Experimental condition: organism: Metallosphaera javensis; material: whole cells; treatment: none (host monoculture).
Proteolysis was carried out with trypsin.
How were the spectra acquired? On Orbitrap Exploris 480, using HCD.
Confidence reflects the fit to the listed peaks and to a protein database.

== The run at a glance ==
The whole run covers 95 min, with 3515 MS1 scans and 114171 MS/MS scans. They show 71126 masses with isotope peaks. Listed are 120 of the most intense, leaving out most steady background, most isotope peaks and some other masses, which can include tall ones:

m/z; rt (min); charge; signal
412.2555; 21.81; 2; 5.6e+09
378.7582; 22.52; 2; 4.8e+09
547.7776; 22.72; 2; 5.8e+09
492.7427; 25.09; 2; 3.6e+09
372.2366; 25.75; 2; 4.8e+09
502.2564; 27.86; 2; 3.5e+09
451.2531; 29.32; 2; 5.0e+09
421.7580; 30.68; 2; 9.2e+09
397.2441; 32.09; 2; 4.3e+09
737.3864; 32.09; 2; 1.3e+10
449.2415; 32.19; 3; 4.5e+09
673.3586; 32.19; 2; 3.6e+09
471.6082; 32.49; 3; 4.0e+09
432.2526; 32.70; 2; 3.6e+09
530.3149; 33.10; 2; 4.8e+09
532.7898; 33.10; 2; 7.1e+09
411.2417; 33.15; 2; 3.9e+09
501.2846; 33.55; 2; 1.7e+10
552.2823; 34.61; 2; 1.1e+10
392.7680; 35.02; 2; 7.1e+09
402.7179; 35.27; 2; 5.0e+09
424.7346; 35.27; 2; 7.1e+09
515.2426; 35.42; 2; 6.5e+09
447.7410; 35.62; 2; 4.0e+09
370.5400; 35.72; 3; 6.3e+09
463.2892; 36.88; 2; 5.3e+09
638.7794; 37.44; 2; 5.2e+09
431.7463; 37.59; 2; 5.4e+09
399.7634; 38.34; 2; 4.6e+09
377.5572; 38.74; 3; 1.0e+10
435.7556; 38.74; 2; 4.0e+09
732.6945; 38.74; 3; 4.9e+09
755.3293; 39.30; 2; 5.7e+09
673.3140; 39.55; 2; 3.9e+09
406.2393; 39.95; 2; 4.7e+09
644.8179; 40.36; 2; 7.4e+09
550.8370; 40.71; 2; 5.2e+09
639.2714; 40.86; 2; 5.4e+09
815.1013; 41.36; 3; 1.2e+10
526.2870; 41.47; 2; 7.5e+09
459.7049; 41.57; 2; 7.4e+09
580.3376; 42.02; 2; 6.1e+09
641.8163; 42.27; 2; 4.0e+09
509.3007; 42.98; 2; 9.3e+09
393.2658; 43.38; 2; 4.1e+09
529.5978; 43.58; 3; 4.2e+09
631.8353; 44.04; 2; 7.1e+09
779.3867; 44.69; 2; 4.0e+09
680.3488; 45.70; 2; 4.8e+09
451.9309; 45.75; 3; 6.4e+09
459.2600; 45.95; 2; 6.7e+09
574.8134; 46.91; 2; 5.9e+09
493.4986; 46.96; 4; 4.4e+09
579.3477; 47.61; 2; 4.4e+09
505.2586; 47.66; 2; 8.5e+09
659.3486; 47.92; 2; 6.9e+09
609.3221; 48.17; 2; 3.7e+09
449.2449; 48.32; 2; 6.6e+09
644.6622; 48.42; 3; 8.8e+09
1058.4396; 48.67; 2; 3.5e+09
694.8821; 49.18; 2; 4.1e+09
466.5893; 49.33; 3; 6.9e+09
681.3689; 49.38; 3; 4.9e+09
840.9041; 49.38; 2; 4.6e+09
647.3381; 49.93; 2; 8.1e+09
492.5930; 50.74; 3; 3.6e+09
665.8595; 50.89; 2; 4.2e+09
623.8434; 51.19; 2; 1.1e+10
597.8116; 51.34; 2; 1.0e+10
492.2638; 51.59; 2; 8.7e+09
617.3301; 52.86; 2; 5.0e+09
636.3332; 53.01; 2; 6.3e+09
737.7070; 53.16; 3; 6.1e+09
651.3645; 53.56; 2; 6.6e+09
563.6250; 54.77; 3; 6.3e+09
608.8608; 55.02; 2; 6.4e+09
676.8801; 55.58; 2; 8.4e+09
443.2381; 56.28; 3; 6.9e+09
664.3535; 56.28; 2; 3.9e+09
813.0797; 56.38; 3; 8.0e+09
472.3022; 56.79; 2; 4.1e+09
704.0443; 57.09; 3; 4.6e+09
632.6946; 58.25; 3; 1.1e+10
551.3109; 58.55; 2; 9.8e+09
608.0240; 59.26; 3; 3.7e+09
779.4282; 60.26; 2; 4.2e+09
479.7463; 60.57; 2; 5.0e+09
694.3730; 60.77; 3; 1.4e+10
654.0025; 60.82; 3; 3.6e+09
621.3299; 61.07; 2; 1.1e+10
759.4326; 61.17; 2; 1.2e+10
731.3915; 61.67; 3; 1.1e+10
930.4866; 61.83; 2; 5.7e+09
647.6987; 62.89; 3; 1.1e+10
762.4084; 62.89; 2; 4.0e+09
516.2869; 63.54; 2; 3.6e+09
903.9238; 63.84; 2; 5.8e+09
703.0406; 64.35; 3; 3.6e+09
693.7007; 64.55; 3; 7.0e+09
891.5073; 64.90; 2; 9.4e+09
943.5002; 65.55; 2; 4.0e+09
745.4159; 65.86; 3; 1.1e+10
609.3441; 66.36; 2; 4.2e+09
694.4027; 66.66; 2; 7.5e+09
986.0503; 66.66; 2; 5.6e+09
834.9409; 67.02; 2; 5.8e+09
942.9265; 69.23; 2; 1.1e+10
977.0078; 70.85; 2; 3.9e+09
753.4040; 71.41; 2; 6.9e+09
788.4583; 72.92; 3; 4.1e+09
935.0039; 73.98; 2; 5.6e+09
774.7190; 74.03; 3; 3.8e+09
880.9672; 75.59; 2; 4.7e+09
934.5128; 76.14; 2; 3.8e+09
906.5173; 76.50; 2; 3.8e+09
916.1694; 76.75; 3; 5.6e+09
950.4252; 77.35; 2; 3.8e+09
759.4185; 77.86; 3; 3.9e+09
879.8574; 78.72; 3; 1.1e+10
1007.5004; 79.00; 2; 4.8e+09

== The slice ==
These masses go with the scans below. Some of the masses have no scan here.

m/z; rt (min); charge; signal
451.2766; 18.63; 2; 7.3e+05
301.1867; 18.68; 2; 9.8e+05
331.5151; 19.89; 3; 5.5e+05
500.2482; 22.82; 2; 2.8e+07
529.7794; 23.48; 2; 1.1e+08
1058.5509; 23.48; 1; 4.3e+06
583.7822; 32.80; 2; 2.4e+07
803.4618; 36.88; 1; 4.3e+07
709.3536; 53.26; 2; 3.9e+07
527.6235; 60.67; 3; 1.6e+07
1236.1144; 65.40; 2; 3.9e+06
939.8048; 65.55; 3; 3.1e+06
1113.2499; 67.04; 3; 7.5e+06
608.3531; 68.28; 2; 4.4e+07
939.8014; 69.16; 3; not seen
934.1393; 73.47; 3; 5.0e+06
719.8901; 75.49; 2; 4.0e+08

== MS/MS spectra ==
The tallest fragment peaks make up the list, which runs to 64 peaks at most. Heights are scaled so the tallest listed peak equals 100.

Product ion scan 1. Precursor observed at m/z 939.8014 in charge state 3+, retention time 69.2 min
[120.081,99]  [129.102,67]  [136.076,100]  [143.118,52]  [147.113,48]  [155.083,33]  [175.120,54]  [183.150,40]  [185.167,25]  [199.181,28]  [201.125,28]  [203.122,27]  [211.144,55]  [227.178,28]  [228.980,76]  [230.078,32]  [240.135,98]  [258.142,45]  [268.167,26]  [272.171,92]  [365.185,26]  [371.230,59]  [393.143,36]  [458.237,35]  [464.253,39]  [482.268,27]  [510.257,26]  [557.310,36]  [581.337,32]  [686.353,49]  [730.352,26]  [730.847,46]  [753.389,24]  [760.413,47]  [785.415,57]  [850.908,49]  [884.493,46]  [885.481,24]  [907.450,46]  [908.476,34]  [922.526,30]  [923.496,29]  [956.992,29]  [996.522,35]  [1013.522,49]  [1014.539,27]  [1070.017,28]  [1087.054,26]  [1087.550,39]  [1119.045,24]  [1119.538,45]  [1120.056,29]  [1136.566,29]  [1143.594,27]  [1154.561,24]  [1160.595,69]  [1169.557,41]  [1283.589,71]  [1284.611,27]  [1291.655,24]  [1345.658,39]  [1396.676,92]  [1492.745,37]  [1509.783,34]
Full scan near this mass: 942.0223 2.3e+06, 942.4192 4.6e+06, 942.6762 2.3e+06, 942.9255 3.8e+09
Sequence: VN[Deamidated]GPLVVAEGM[Oxidation]KDAQMFEVVEVGEPR
Estimated probability: 90%
Peak identities: 175.120 is y1, 272.171 is y2, 458.237 is y4, 557.310 is y5, 686.353 is y6, 785.415 is y7, 884.493 is y8, 1013.522 is y9, 1160.595 is y10, 1291.655 is y11, 1119.045 is y20++, 482.268 is b5, 581.337 is b6, 996.522 is y9-NH3, 1143.594 is y10-NH3, 464.253 is b5-H2O, 268.167 is GPL internal, 120.081 is imm F, 1119.538 is y20++ isotope

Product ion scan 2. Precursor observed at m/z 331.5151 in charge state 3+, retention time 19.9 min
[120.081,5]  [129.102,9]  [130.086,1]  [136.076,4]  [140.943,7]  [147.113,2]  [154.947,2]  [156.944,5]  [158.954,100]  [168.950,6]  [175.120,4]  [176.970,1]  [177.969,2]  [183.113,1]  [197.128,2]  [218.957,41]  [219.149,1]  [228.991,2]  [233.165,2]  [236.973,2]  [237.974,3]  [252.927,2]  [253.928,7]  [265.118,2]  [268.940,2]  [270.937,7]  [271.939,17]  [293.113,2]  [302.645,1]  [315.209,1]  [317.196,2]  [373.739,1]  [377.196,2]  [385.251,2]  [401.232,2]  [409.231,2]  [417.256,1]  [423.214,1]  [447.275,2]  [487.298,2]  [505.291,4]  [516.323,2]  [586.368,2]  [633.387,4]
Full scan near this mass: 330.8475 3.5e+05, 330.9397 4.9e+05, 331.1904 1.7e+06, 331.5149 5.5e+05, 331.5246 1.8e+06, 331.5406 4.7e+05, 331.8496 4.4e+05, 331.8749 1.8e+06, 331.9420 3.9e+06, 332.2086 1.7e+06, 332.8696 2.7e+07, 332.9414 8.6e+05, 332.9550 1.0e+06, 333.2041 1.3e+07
Sequence: LKFHEYR
Estimated probability: 85%
Peak identities: 175.120 is y1, 302.645 is y4++, 120.081 is imm F, 136.076 is imm Y

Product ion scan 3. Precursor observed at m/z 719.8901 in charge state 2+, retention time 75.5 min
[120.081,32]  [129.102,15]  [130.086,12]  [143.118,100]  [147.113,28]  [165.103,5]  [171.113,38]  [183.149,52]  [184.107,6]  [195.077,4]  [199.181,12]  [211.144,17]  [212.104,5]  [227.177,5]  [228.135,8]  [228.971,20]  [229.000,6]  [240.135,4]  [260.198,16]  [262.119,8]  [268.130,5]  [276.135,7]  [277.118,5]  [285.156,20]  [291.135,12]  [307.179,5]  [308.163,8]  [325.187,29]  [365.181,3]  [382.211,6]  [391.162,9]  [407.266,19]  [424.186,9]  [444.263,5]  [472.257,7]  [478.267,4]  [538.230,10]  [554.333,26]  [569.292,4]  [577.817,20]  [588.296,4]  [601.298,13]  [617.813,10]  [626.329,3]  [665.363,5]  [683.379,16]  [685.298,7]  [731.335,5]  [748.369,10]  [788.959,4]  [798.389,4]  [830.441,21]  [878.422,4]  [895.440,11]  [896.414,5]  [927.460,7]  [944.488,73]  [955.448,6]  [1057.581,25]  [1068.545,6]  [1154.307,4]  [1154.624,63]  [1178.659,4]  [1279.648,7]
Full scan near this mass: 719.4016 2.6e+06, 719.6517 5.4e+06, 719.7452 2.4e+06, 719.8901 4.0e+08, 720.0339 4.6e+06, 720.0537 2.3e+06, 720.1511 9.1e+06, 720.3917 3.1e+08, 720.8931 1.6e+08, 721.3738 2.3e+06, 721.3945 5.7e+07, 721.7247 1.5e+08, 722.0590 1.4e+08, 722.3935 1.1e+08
Sequence: GLNPINFEFFLK
Estimated probability: 99%
Peak identities: 147.113 is y1, 260.198 is y2, 407.266 is y3, 554.333 is y4, 683.379 is y5, 830.441 is y6, 944.488 is y7, 1057.581 is y8, 1154.624 is y9, 577.817 is y9++, 171.113 is b2, 285.156 is b3, 382.211 is b4, 129.102 is y1-H2O, 130.086 is y1-NH3, 665.363 is y5-H2O, 927.460 is y7-NH3, 626.329 is y10-NH3++, 268.130 is b3-NH3, 365.181 is b4-NH3, 478.267 is b5-NH3, 143.118 is a2, 183.149 is PI-CO internal, 184.107 is NP-CO internal, 211.144 is PI internal, 212.104 is NP internal, 228.135 is LN internal, 262.119 is NF internal, 277.118 is FE internal, 325.187 is LNP internal, 391.162 is NFE internal, 424.186 is FEF internal, 472.257 is PINF internal, 538.230 is NFEF internal, 601.298 is PINFE internal, 748.369 is PINFEF internal, 120.081 is imm F

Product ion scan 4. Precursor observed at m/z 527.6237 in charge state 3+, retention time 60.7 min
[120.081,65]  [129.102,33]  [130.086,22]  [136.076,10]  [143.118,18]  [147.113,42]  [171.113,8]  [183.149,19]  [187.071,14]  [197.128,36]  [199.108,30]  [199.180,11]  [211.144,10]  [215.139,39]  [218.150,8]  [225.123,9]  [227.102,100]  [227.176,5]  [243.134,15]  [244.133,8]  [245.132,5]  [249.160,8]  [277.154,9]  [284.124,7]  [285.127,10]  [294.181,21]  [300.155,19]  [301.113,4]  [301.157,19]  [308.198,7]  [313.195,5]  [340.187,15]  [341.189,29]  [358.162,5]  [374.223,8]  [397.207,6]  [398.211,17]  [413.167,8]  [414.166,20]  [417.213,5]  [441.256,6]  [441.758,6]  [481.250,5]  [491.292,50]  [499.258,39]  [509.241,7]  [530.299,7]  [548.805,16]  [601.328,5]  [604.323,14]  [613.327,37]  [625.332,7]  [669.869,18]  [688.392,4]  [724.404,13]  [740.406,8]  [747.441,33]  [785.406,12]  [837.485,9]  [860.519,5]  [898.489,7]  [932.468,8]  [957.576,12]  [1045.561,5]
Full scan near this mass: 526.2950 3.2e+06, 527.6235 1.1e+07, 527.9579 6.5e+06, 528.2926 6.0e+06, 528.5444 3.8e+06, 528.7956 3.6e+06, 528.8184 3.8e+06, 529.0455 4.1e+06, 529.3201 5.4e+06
Sequence: ELVE[Methyl]DVK[Methyl]EGIFFK
Estimated probability: 45%
Peak identities: 147.113 is y1, 294.181 is y2, 441.758 is y7++, 491.292 is y8++, 548.805 is y9++, 669.869 is y11++, 243.134 is b2, 129.102 is y1-H2O, 130.086 is y1-NH3, 277.154 is y2-NH3, 225.123 is b2-H2O, 215.139 is a2, 300.155 is EGI internal, 358.162 is VE[Methyl]D internal, 120.081 is imm F

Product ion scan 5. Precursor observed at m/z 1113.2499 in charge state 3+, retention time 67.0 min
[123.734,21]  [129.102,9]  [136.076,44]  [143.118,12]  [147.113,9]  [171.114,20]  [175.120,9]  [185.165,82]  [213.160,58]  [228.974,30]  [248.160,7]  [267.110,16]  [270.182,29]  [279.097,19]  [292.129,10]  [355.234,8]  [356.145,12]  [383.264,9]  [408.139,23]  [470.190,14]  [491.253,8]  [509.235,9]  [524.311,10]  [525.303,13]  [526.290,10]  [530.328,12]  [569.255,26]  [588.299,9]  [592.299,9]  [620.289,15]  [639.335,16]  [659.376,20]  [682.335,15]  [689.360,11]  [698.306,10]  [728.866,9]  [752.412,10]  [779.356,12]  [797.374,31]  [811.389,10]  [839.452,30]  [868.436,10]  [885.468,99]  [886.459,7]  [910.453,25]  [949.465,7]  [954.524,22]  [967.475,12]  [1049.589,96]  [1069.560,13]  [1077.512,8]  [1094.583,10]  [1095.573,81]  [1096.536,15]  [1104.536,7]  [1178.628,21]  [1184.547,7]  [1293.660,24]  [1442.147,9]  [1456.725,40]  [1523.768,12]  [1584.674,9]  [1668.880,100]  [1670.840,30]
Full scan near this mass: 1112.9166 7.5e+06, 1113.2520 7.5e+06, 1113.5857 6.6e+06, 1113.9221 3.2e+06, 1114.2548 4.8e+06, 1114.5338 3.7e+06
Sequence: ILIDYARN[Deamidated]SSLQHRLVYDEPISIDYLTK as its M+1 isotope
Estimated probability: 60%
Alternatives: ILIDYARNSSLQ[Deamidated]HRLVYDEPISIDYLTK as its M+1 isotope (15%); ILIDYARNSSLQHRLVYDEPISIDYLTK as its M+2 isotope (10%)
Peak identities for the first candidate: 147.113 is y1, 248.160 is y2, 524.311 is y4, 639.335 is y5, 752.412 is y6, 839.452 is y7, 1049.589 is y9, 525.303 is y9++, 1178.628 is y10, 1293.660 is y11, 1456.725 is y12, 728.866 is y12++, 1668.880 is b14, 129.102 is y1-H2O, 408.139 is YDE internal, 491.253 is LVYD internal, 526.290 is PISID internal, 136.076 is imm Y

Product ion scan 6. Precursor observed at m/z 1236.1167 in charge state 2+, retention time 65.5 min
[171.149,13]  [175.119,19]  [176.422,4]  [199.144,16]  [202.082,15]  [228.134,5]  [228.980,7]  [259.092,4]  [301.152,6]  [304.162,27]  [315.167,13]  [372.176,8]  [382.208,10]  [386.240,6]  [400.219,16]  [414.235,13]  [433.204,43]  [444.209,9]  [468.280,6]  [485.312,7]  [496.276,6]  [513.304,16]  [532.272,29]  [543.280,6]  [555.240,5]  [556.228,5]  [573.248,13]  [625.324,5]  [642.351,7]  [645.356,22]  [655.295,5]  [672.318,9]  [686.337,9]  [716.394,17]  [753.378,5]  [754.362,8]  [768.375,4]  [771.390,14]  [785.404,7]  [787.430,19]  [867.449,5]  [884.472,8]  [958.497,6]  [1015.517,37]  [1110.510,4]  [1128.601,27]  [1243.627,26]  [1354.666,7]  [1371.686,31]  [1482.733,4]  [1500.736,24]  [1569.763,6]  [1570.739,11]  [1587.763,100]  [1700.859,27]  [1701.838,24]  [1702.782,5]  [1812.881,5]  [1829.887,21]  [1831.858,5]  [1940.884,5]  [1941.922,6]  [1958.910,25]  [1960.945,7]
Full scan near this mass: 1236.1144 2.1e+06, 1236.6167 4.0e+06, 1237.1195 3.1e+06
Sequence: EIESRGVITMNNVGSM[Oxidation]LLARDK and a sodium ion in place of a proton (+21.982 Da), position not fixed by the fragments
Estimated probability: 35%
Peak identities: 1700.859 is y15, 372.176 is b3, 672.318 is b6, 771.390 is b7, 884.472 is b8, 1500.736 is b14, 1587.763 is b15, 1960.945 is b18, 655.295 is b6-NH3, 753.378 is b7-H2O, 754.362 is b7-NH3, 867.449 is b8-NH3, 1482.733 is b14-H2O, 1569.763 is b15-H2O, 1570.739 is b15-NH3, 1829.887 is b17-H2O

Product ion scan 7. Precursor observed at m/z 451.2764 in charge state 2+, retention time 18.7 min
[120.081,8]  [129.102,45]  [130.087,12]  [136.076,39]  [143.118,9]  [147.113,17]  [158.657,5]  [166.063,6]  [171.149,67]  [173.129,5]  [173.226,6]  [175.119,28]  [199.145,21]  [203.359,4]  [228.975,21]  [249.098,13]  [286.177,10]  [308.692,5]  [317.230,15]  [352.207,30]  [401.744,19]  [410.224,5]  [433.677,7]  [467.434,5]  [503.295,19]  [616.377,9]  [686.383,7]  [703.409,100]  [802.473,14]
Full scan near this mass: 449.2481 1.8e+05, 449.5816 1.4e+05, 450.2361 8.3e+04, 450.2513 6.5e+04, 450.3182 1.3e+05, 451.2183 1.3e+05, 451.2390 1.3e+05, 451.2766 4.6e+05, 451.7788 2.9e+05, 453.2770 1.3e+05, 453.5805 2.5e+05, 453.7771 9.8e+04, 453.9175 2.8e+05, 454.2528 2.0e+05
Sequence: VVSLGEK[Methyl]R
Estimated probability: 85%
Peak identities: 175.119 is y1, 317.230 is y2, 503.295 is y4, 616.377 is y5, 308.692 is y5++, 703.409 is y6, 352.207 is y6++, 802.473 is y7, 401.744 is y7++, 199.145 is b2, 286.177 is b3, 686.383 is y6-NH3, 171.149 is a2

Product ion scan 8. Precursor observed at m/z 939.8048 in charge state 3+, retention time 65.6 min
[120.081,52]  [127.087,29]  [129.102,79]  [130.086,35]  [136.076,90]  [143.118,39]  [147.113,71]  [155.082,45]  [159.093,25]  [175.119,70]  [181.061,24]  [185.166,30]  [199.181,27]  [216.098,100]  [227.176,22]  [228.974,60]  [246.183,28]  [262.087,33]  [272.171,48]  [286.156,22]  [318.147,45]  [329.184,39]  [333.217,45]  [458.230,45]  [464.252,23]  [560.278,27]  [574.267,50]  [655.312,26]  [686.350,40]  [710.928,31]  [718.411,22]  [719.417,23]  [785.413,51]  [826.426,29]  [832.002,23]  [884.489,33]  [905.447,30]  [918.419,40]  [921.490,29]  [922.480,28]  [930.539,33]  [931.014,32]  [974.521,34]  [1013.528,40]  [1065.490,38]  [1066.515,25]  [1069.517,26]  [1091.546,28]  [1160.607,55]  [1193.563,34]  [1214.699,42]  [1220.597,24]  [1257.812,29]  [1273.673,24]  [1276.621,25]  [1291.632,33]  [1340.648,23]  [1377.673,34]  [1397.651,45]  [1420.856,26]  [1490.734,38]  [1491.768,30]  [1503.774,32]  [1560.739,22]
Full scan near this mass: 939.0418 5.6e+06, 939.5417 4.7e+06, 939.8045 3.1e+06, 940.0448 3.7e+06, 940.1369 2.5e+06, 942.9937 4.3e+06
Sequence: VNGPLVVAEGM[Oxidation]KDAQMFEVVEVGEPR as its M+1 isotope
Estimated probability: 85%
Peak identities: 175.119 is y1, 272.171 is y2, 458.230 is y4, 686.350 is y6, 785.413 is y7, 884.489 is y8, 1013.528 is y9, 1160.607 is y10, 1291.632 is y11, 1490.734 is y13, 1069.517 is y19++, 464.252 is b5-NH3, 1066.515 is b11-NH3, 120.081 is imm F

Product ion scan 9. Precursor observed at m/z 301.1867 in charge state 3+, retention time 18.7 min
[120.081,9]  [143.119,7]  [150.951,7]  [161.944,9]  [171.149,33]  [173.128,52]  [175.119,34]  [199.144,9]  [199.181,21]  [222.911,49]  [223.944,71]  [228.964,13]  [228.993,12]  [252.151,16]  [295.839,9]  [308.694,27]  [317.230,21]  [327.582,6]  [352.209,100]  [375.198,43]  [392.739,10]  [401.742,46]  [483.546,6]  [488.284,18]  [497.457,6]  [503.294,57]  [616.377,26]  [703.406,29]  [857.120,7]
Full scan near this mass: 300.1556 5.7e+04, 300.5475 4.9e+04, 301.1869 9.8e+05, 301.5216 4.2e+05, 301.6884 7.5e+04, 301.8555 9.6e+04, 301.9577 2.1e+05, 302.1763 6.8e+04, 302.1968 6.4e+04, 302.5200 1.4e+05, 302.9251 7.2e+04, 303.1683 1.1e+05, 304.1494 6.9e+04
The same neutral mass as scan 7, in a different charge state and at about the same time. Recurring here: that scan's y1, y2, y4, y5, y5++, y6, y6++ and y7++.
Sequence: VVSLGEK[Methyl]R
Estimated probability: 90%
Peak identities: 175.119 is y1, 317.230 is y2, 503.294 is y4, 252.151 is y4++, 616.377 is y5, 308.694 is y5++, 703.406 is y6, 352.209 is y6++, 401.742 is y7++, 199.144 is b2, 392.739 is y7-H2O++, 171.149 is a2

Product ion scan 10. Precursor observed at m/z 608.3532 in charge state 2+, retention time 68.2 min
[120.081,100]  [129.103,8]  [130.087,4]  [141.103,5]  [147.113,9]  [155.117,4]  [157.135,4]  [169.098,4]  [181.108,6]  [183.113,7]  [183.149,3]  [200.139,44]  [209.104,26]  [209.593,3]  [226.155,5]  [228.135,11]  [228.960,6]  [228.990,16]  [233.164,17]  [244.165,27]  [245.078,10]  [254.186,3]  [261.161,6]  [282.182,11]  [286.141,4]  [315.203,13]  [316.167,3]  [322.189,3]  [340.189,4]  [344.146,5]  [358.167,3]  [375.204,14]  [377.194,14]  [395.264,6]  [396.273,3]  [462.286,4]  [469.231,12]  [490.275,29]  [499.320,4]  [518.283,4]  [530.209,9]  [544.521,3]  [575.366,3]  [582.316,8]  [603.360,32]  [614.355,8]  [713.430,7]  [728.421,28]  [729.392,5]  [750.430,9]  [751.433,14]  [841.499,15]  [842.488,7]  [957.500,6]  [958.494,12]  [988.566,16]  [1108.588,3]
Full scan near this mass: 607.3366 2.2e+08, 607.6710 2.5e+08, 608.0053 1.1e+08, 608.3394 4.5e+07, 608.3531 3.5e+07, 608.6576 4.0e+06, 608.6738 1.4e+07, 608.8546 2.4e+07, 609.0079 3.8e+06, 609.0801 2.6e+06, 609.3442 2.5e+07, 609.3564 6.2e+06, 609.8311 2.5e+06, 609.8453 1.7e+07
Sequence: NLFIPLEEIK
Estimated probability: 80%
Peak identities: 147.113 is y1, 518.283 is y4, 728.421 is y6, 841.499 is y7, 988.566 is y8, 228.135 is b2, 375.204 is b3, 129.103 is y1-H2O, 130.087 is y1-NH3, 200.139 is a2, 340.189 is PLE internal, 469.231 is PLEE internal, 582.316 is PLEEI internal, 120.081 is imm F
Another precursor seems to contribute: HAPAIIFIDEVDAIAPK, 3+, precursor 607.34. Ions: 209.104 is b2, 244.165 is y2, 315.203 is y3, 377.194 is b4, 490.275 is b5, 603.360 is b6, 614.355 is y6, 750.430 is b7

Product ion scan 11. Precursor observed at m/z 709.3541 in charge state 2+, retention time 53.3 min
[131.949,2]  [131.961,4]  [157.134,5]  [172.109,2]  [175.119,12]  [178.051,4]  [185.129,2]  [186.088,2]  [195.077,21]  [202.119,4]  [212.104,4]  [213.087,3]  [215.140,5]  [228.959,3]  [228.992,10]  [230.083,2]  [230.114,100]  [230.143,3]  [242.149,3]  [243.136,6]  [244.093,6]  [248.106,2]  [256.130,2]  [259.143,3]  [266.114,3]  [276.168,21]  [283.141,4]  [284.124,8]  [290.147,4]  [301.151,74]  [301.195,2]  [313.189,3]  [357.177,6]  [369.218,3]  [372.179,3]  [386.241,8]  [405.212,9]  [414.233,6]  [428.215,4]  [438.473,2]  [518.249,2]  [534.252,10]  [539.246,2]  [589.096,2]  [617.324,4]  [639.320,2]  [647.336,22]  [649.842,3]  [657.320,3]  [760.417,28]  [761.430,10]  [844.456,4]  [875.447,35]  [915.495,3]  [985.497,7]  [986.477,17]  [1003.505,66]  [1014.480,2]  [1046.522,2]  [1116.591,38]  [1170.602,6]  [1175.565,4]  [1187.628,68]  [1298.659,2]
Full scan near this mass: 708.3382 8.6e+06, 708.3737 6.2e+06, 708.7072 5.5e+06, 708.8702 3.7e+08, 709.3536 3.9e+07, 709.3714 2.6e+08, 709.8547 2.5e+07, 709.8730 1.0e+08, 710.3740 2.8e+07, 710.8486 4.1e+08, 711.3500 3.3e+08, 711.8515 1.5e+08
Sequence: none found

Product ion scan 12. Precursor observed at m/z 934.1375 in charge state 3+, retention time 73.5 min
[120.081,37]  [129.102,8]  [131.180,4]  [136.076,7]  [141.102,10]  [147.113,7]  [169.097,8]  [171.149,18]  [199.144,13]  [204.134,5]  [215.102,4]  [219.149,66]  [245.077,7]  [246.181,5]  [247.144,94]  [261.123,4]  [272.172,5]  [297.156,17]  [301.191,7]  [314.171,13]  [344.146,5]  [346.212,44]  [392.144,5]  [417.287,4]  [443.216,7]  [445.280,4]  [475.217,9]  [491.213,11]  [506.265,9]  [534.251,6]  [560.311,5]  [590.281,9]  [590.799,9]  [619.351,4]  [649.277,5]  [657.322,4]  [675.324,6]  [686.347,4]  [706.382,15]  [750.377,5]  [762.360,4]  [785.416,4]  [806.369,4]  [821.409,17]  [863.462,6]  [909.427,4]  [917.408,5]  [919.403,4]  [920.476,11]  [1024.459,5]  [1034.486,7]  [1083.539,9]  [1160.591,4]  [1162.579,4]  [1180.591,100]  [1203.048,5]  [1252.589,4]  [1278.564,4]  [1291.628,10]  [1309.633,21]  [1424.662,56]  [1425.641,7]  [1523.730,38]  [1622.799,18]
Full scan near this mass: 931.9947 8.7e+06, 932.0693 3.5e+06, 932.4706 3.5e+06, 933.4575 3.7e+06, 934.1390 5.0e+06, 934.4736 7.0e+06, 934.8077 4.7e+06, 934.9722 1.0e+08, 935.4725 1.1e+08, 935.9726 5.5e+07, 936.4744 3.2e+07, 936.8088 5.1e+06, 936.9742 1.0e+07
Compared with scan 1, the neutral mass is about 16.99 Da lighter. The peaks in common include that scan's y2, y6, y7, y10 and y11.
Sequence: VNGPLVVAEGMKDAQMFEVVEVGEPR
Estimated probability: 60%
Peak identities: 272.172 is y2, 686.347 is y6, 785.416 is y7, 1160.591 is y10, 1291.628 is y11, 1622.799 is b16-H2O, 120.081 is imm F

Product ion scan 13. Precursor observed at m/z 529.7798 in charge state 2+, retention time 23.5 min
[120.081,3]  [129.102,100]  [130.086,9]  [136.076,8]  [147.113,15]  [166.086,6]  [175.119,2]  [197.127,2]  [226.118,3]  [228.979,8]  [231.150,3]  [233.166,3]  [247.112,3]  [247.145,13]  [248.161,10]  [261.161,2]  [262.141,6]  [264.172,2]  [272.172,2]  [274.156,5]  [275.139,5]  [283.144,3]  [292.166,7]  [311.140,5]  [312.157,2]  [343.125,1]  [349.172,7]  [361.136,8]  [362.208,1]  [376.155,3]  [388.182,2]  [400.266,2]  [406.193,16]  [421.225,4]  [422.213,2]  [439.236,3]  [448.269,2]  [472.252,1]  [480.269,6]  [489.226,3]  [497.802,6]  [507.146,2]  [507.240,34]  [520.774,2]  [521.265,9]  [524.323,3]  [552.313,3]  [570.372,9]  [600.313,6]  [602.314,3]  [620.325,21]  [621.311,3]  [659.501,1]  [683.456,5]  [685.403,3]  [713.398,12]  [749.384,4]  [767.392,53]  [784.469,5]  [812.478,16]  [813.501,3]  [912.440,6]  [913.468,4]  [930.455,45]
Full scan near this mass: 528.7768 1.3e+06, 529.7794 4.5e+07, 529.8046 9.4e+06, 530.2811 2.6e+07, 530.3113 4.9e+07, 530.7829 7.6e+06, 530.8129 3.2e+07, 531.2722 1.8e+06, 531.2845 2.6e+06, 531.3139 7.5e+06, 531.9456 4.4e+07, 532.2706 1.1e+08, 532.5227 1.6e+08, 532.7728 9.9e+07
Sequence: KYFITGSDK
Estimated probability: 99%
Peak identities: 147.113 is y1, 262.141 is y2, 349.172 is y3, 406.193 is y4, 507.240 is y5, 620.325 is y6, 767.392 is y7, 930.455 is y8, 292.166 is b2, 439.236 is b3, 552.313 is b4, 912.440 is b8, 129.102 is y1-H2O, 130.086 is y1-NH3, 388.182 is y4-H2O, 489.226 is y5-H2O, 602.314 is y6-H2O, 749.384 is y7-H2O, 274.156 is b2-H2O, 275.139 is b2-NH3, 421.225 is b3-H2O, 264.172 is a2, 524.323 is a4, 520.774 is parent-H2O++, 521.265 is parent-NH3++, 233.166 is FI-CO internal, 261.161 is FI internal, 283.144 is YF-CO internal, 311.140 is YF internal, 361.136 is TGSD internal, 362.208 is FIT internal, 120.081 is imm F, 136.076 is imm Y

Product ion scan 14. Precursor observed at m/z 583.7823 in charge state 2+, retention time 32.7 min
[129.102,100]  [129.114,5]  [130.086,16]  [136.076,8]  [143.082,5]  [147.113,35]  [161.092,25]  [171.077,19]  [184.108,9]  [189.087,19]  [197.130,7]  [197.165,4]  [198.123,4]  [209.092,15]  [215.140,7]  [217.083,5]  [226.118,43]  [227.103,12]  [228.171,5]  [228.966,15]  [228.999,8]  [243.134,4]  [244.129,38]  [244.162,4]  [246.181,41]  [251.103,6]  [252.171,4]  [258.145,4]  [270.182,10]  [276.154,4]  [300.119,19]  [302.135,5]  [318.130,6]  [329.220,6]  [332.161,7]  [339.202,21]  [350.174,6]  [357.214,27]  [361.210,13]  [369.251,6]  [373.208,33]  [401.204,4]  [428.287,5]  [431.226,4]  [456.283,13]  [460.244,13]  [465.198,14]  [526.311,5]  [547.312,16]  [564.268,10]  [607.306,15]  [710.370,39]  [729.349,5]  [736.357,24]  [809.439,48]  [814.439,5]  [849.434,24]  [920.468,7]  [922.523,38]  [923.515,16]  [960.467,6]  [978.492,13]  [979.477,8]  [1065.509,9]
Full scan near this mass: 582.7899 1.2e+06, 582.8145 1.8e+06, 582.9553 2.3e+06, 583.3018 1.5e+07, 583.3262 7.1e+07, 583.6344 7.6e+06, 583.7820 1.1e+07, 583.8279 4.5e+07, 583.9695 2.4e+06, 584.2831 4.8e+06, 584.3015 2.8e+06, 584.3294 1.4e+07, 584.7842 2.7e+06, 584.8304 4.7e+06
Sequence: TSEIEAEM[Oxidation]IK
Estimated probability: 65%
Peak identities: 147.113 is y1, 607.306 is y5, 736.357 is y6, 849.434 is y7, 978.492 is y8, 1065.509 is y9, 189.087 is b2, 318.130 is b3, 129.102 is y1-H2O, 130.086 is y1-NH3, 960.467 is y8-H2O, 171.077 is b2-H2O, 300.119 is b3-H2O, 161.092 is a2

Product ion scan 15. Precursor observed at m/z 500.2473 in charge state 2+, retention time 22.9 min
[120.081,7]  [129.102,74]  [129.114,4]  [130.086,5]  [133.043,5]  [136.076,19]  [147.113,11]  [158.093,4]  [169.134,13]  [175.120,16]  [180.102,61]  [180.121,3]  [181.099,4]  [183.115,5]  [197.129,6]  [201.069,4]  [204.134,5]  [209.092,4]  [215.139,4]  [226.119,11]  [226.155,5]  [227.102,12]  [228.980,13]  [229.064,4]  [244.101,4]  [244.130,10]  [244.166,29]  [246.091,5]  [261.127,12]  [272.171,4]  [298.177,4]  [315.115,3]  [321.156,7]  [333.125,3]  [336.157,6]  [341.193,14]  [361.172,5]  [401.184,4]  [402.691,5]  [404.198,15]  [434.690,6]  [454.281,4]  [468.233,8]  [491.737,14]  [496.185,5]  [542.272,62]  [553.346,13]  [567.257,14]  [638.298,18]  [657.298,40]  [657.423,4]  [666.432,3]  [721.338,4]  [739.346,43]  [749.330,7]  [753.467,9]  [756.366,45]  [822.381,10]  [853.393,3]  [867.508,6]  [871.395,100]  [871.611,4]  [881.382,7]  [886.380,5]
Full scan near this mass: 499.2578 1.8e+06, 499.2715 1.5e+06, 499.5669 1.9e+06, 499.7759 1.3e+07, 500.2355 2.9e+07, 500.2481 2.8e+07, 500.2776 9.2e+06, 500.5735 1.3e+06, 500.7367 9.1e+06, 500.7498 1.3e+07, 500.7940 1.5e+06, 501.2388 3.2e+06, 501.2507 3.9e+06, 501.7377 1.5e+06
Sequence: KDVDGFYR
Estimated probability: 95%
Peak identities: 175.120 is y1, 542.272 is y4, 657.298 is y5, 756.366 is y6, 871.395 is y7, 244.130 is b2, 158.093 is y1-NH3, 321.156 is y2-NH3, 739.346 is y6-NH3, 853.393 is y7-H2O, 226.119 is b2-H2O, 227.102 is b2-NH3, 491.737 is parent-NH3++, 120.081 is imm F, 129.114 is imm R, 136.076 is imm Y
Another precursor seems to contribute: LM[Oxidation]TAYC[Carbamidomethyl]PK, 2+, precursor 500.24. Ions: 147.113 is y1, 244.166 is y2, 261.127 is b2, 404.198 is y3, 567.257 is y4, 638.298 is y5, 886.380 is y7

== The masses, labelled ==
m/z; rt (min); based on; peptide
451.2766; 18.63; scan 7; VVSLGEK[Methyl]R
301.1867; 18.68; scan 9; VVSLGEK[Methyl]R
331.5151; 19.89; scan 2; LKFHEYR
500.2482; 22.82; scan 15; KDVDGFYR
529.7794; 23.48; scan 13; KYFITGSDK
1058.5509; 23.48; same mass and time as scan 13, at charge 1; KYFITGSDK
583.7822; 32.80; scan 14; TSEIEAEM[Oxidation]IK (uncertain)
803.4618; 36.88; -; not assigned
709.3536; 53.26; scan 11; not assigned
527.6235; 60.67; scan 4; ELVE[Methyl]DVK[Methyl]EGIFFK (only a guess)
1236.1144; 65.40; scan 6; EIESRGVITMNNVGSM[Oxidation]LLARDK, carrying a sodium ion in place of a proton (+21.982 Da) at an undetermined site (only a guess)
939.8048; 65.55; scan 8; VNGPLVVAEGM[Oxidation]KDAQMFEVVEVGEPR as its M+1 isotope
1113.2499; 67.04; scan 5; ILIDYARN[Deamidated]SSLQHRLVYDEPISIDYLTK as its M+1 isotope (uncertain)
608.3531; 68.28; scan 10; NLFIPLEEIK (uncertain)
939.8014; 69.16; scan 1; VN[Deamidated]GPLVVAEGM[Oxidation]KDAQMFEVVEVGEPR
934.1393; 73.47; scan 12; VNGPLVVAEGMKDAQMFEVVEVGEPR (uncertain)
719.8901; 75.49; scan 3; GLNPINFEFFLK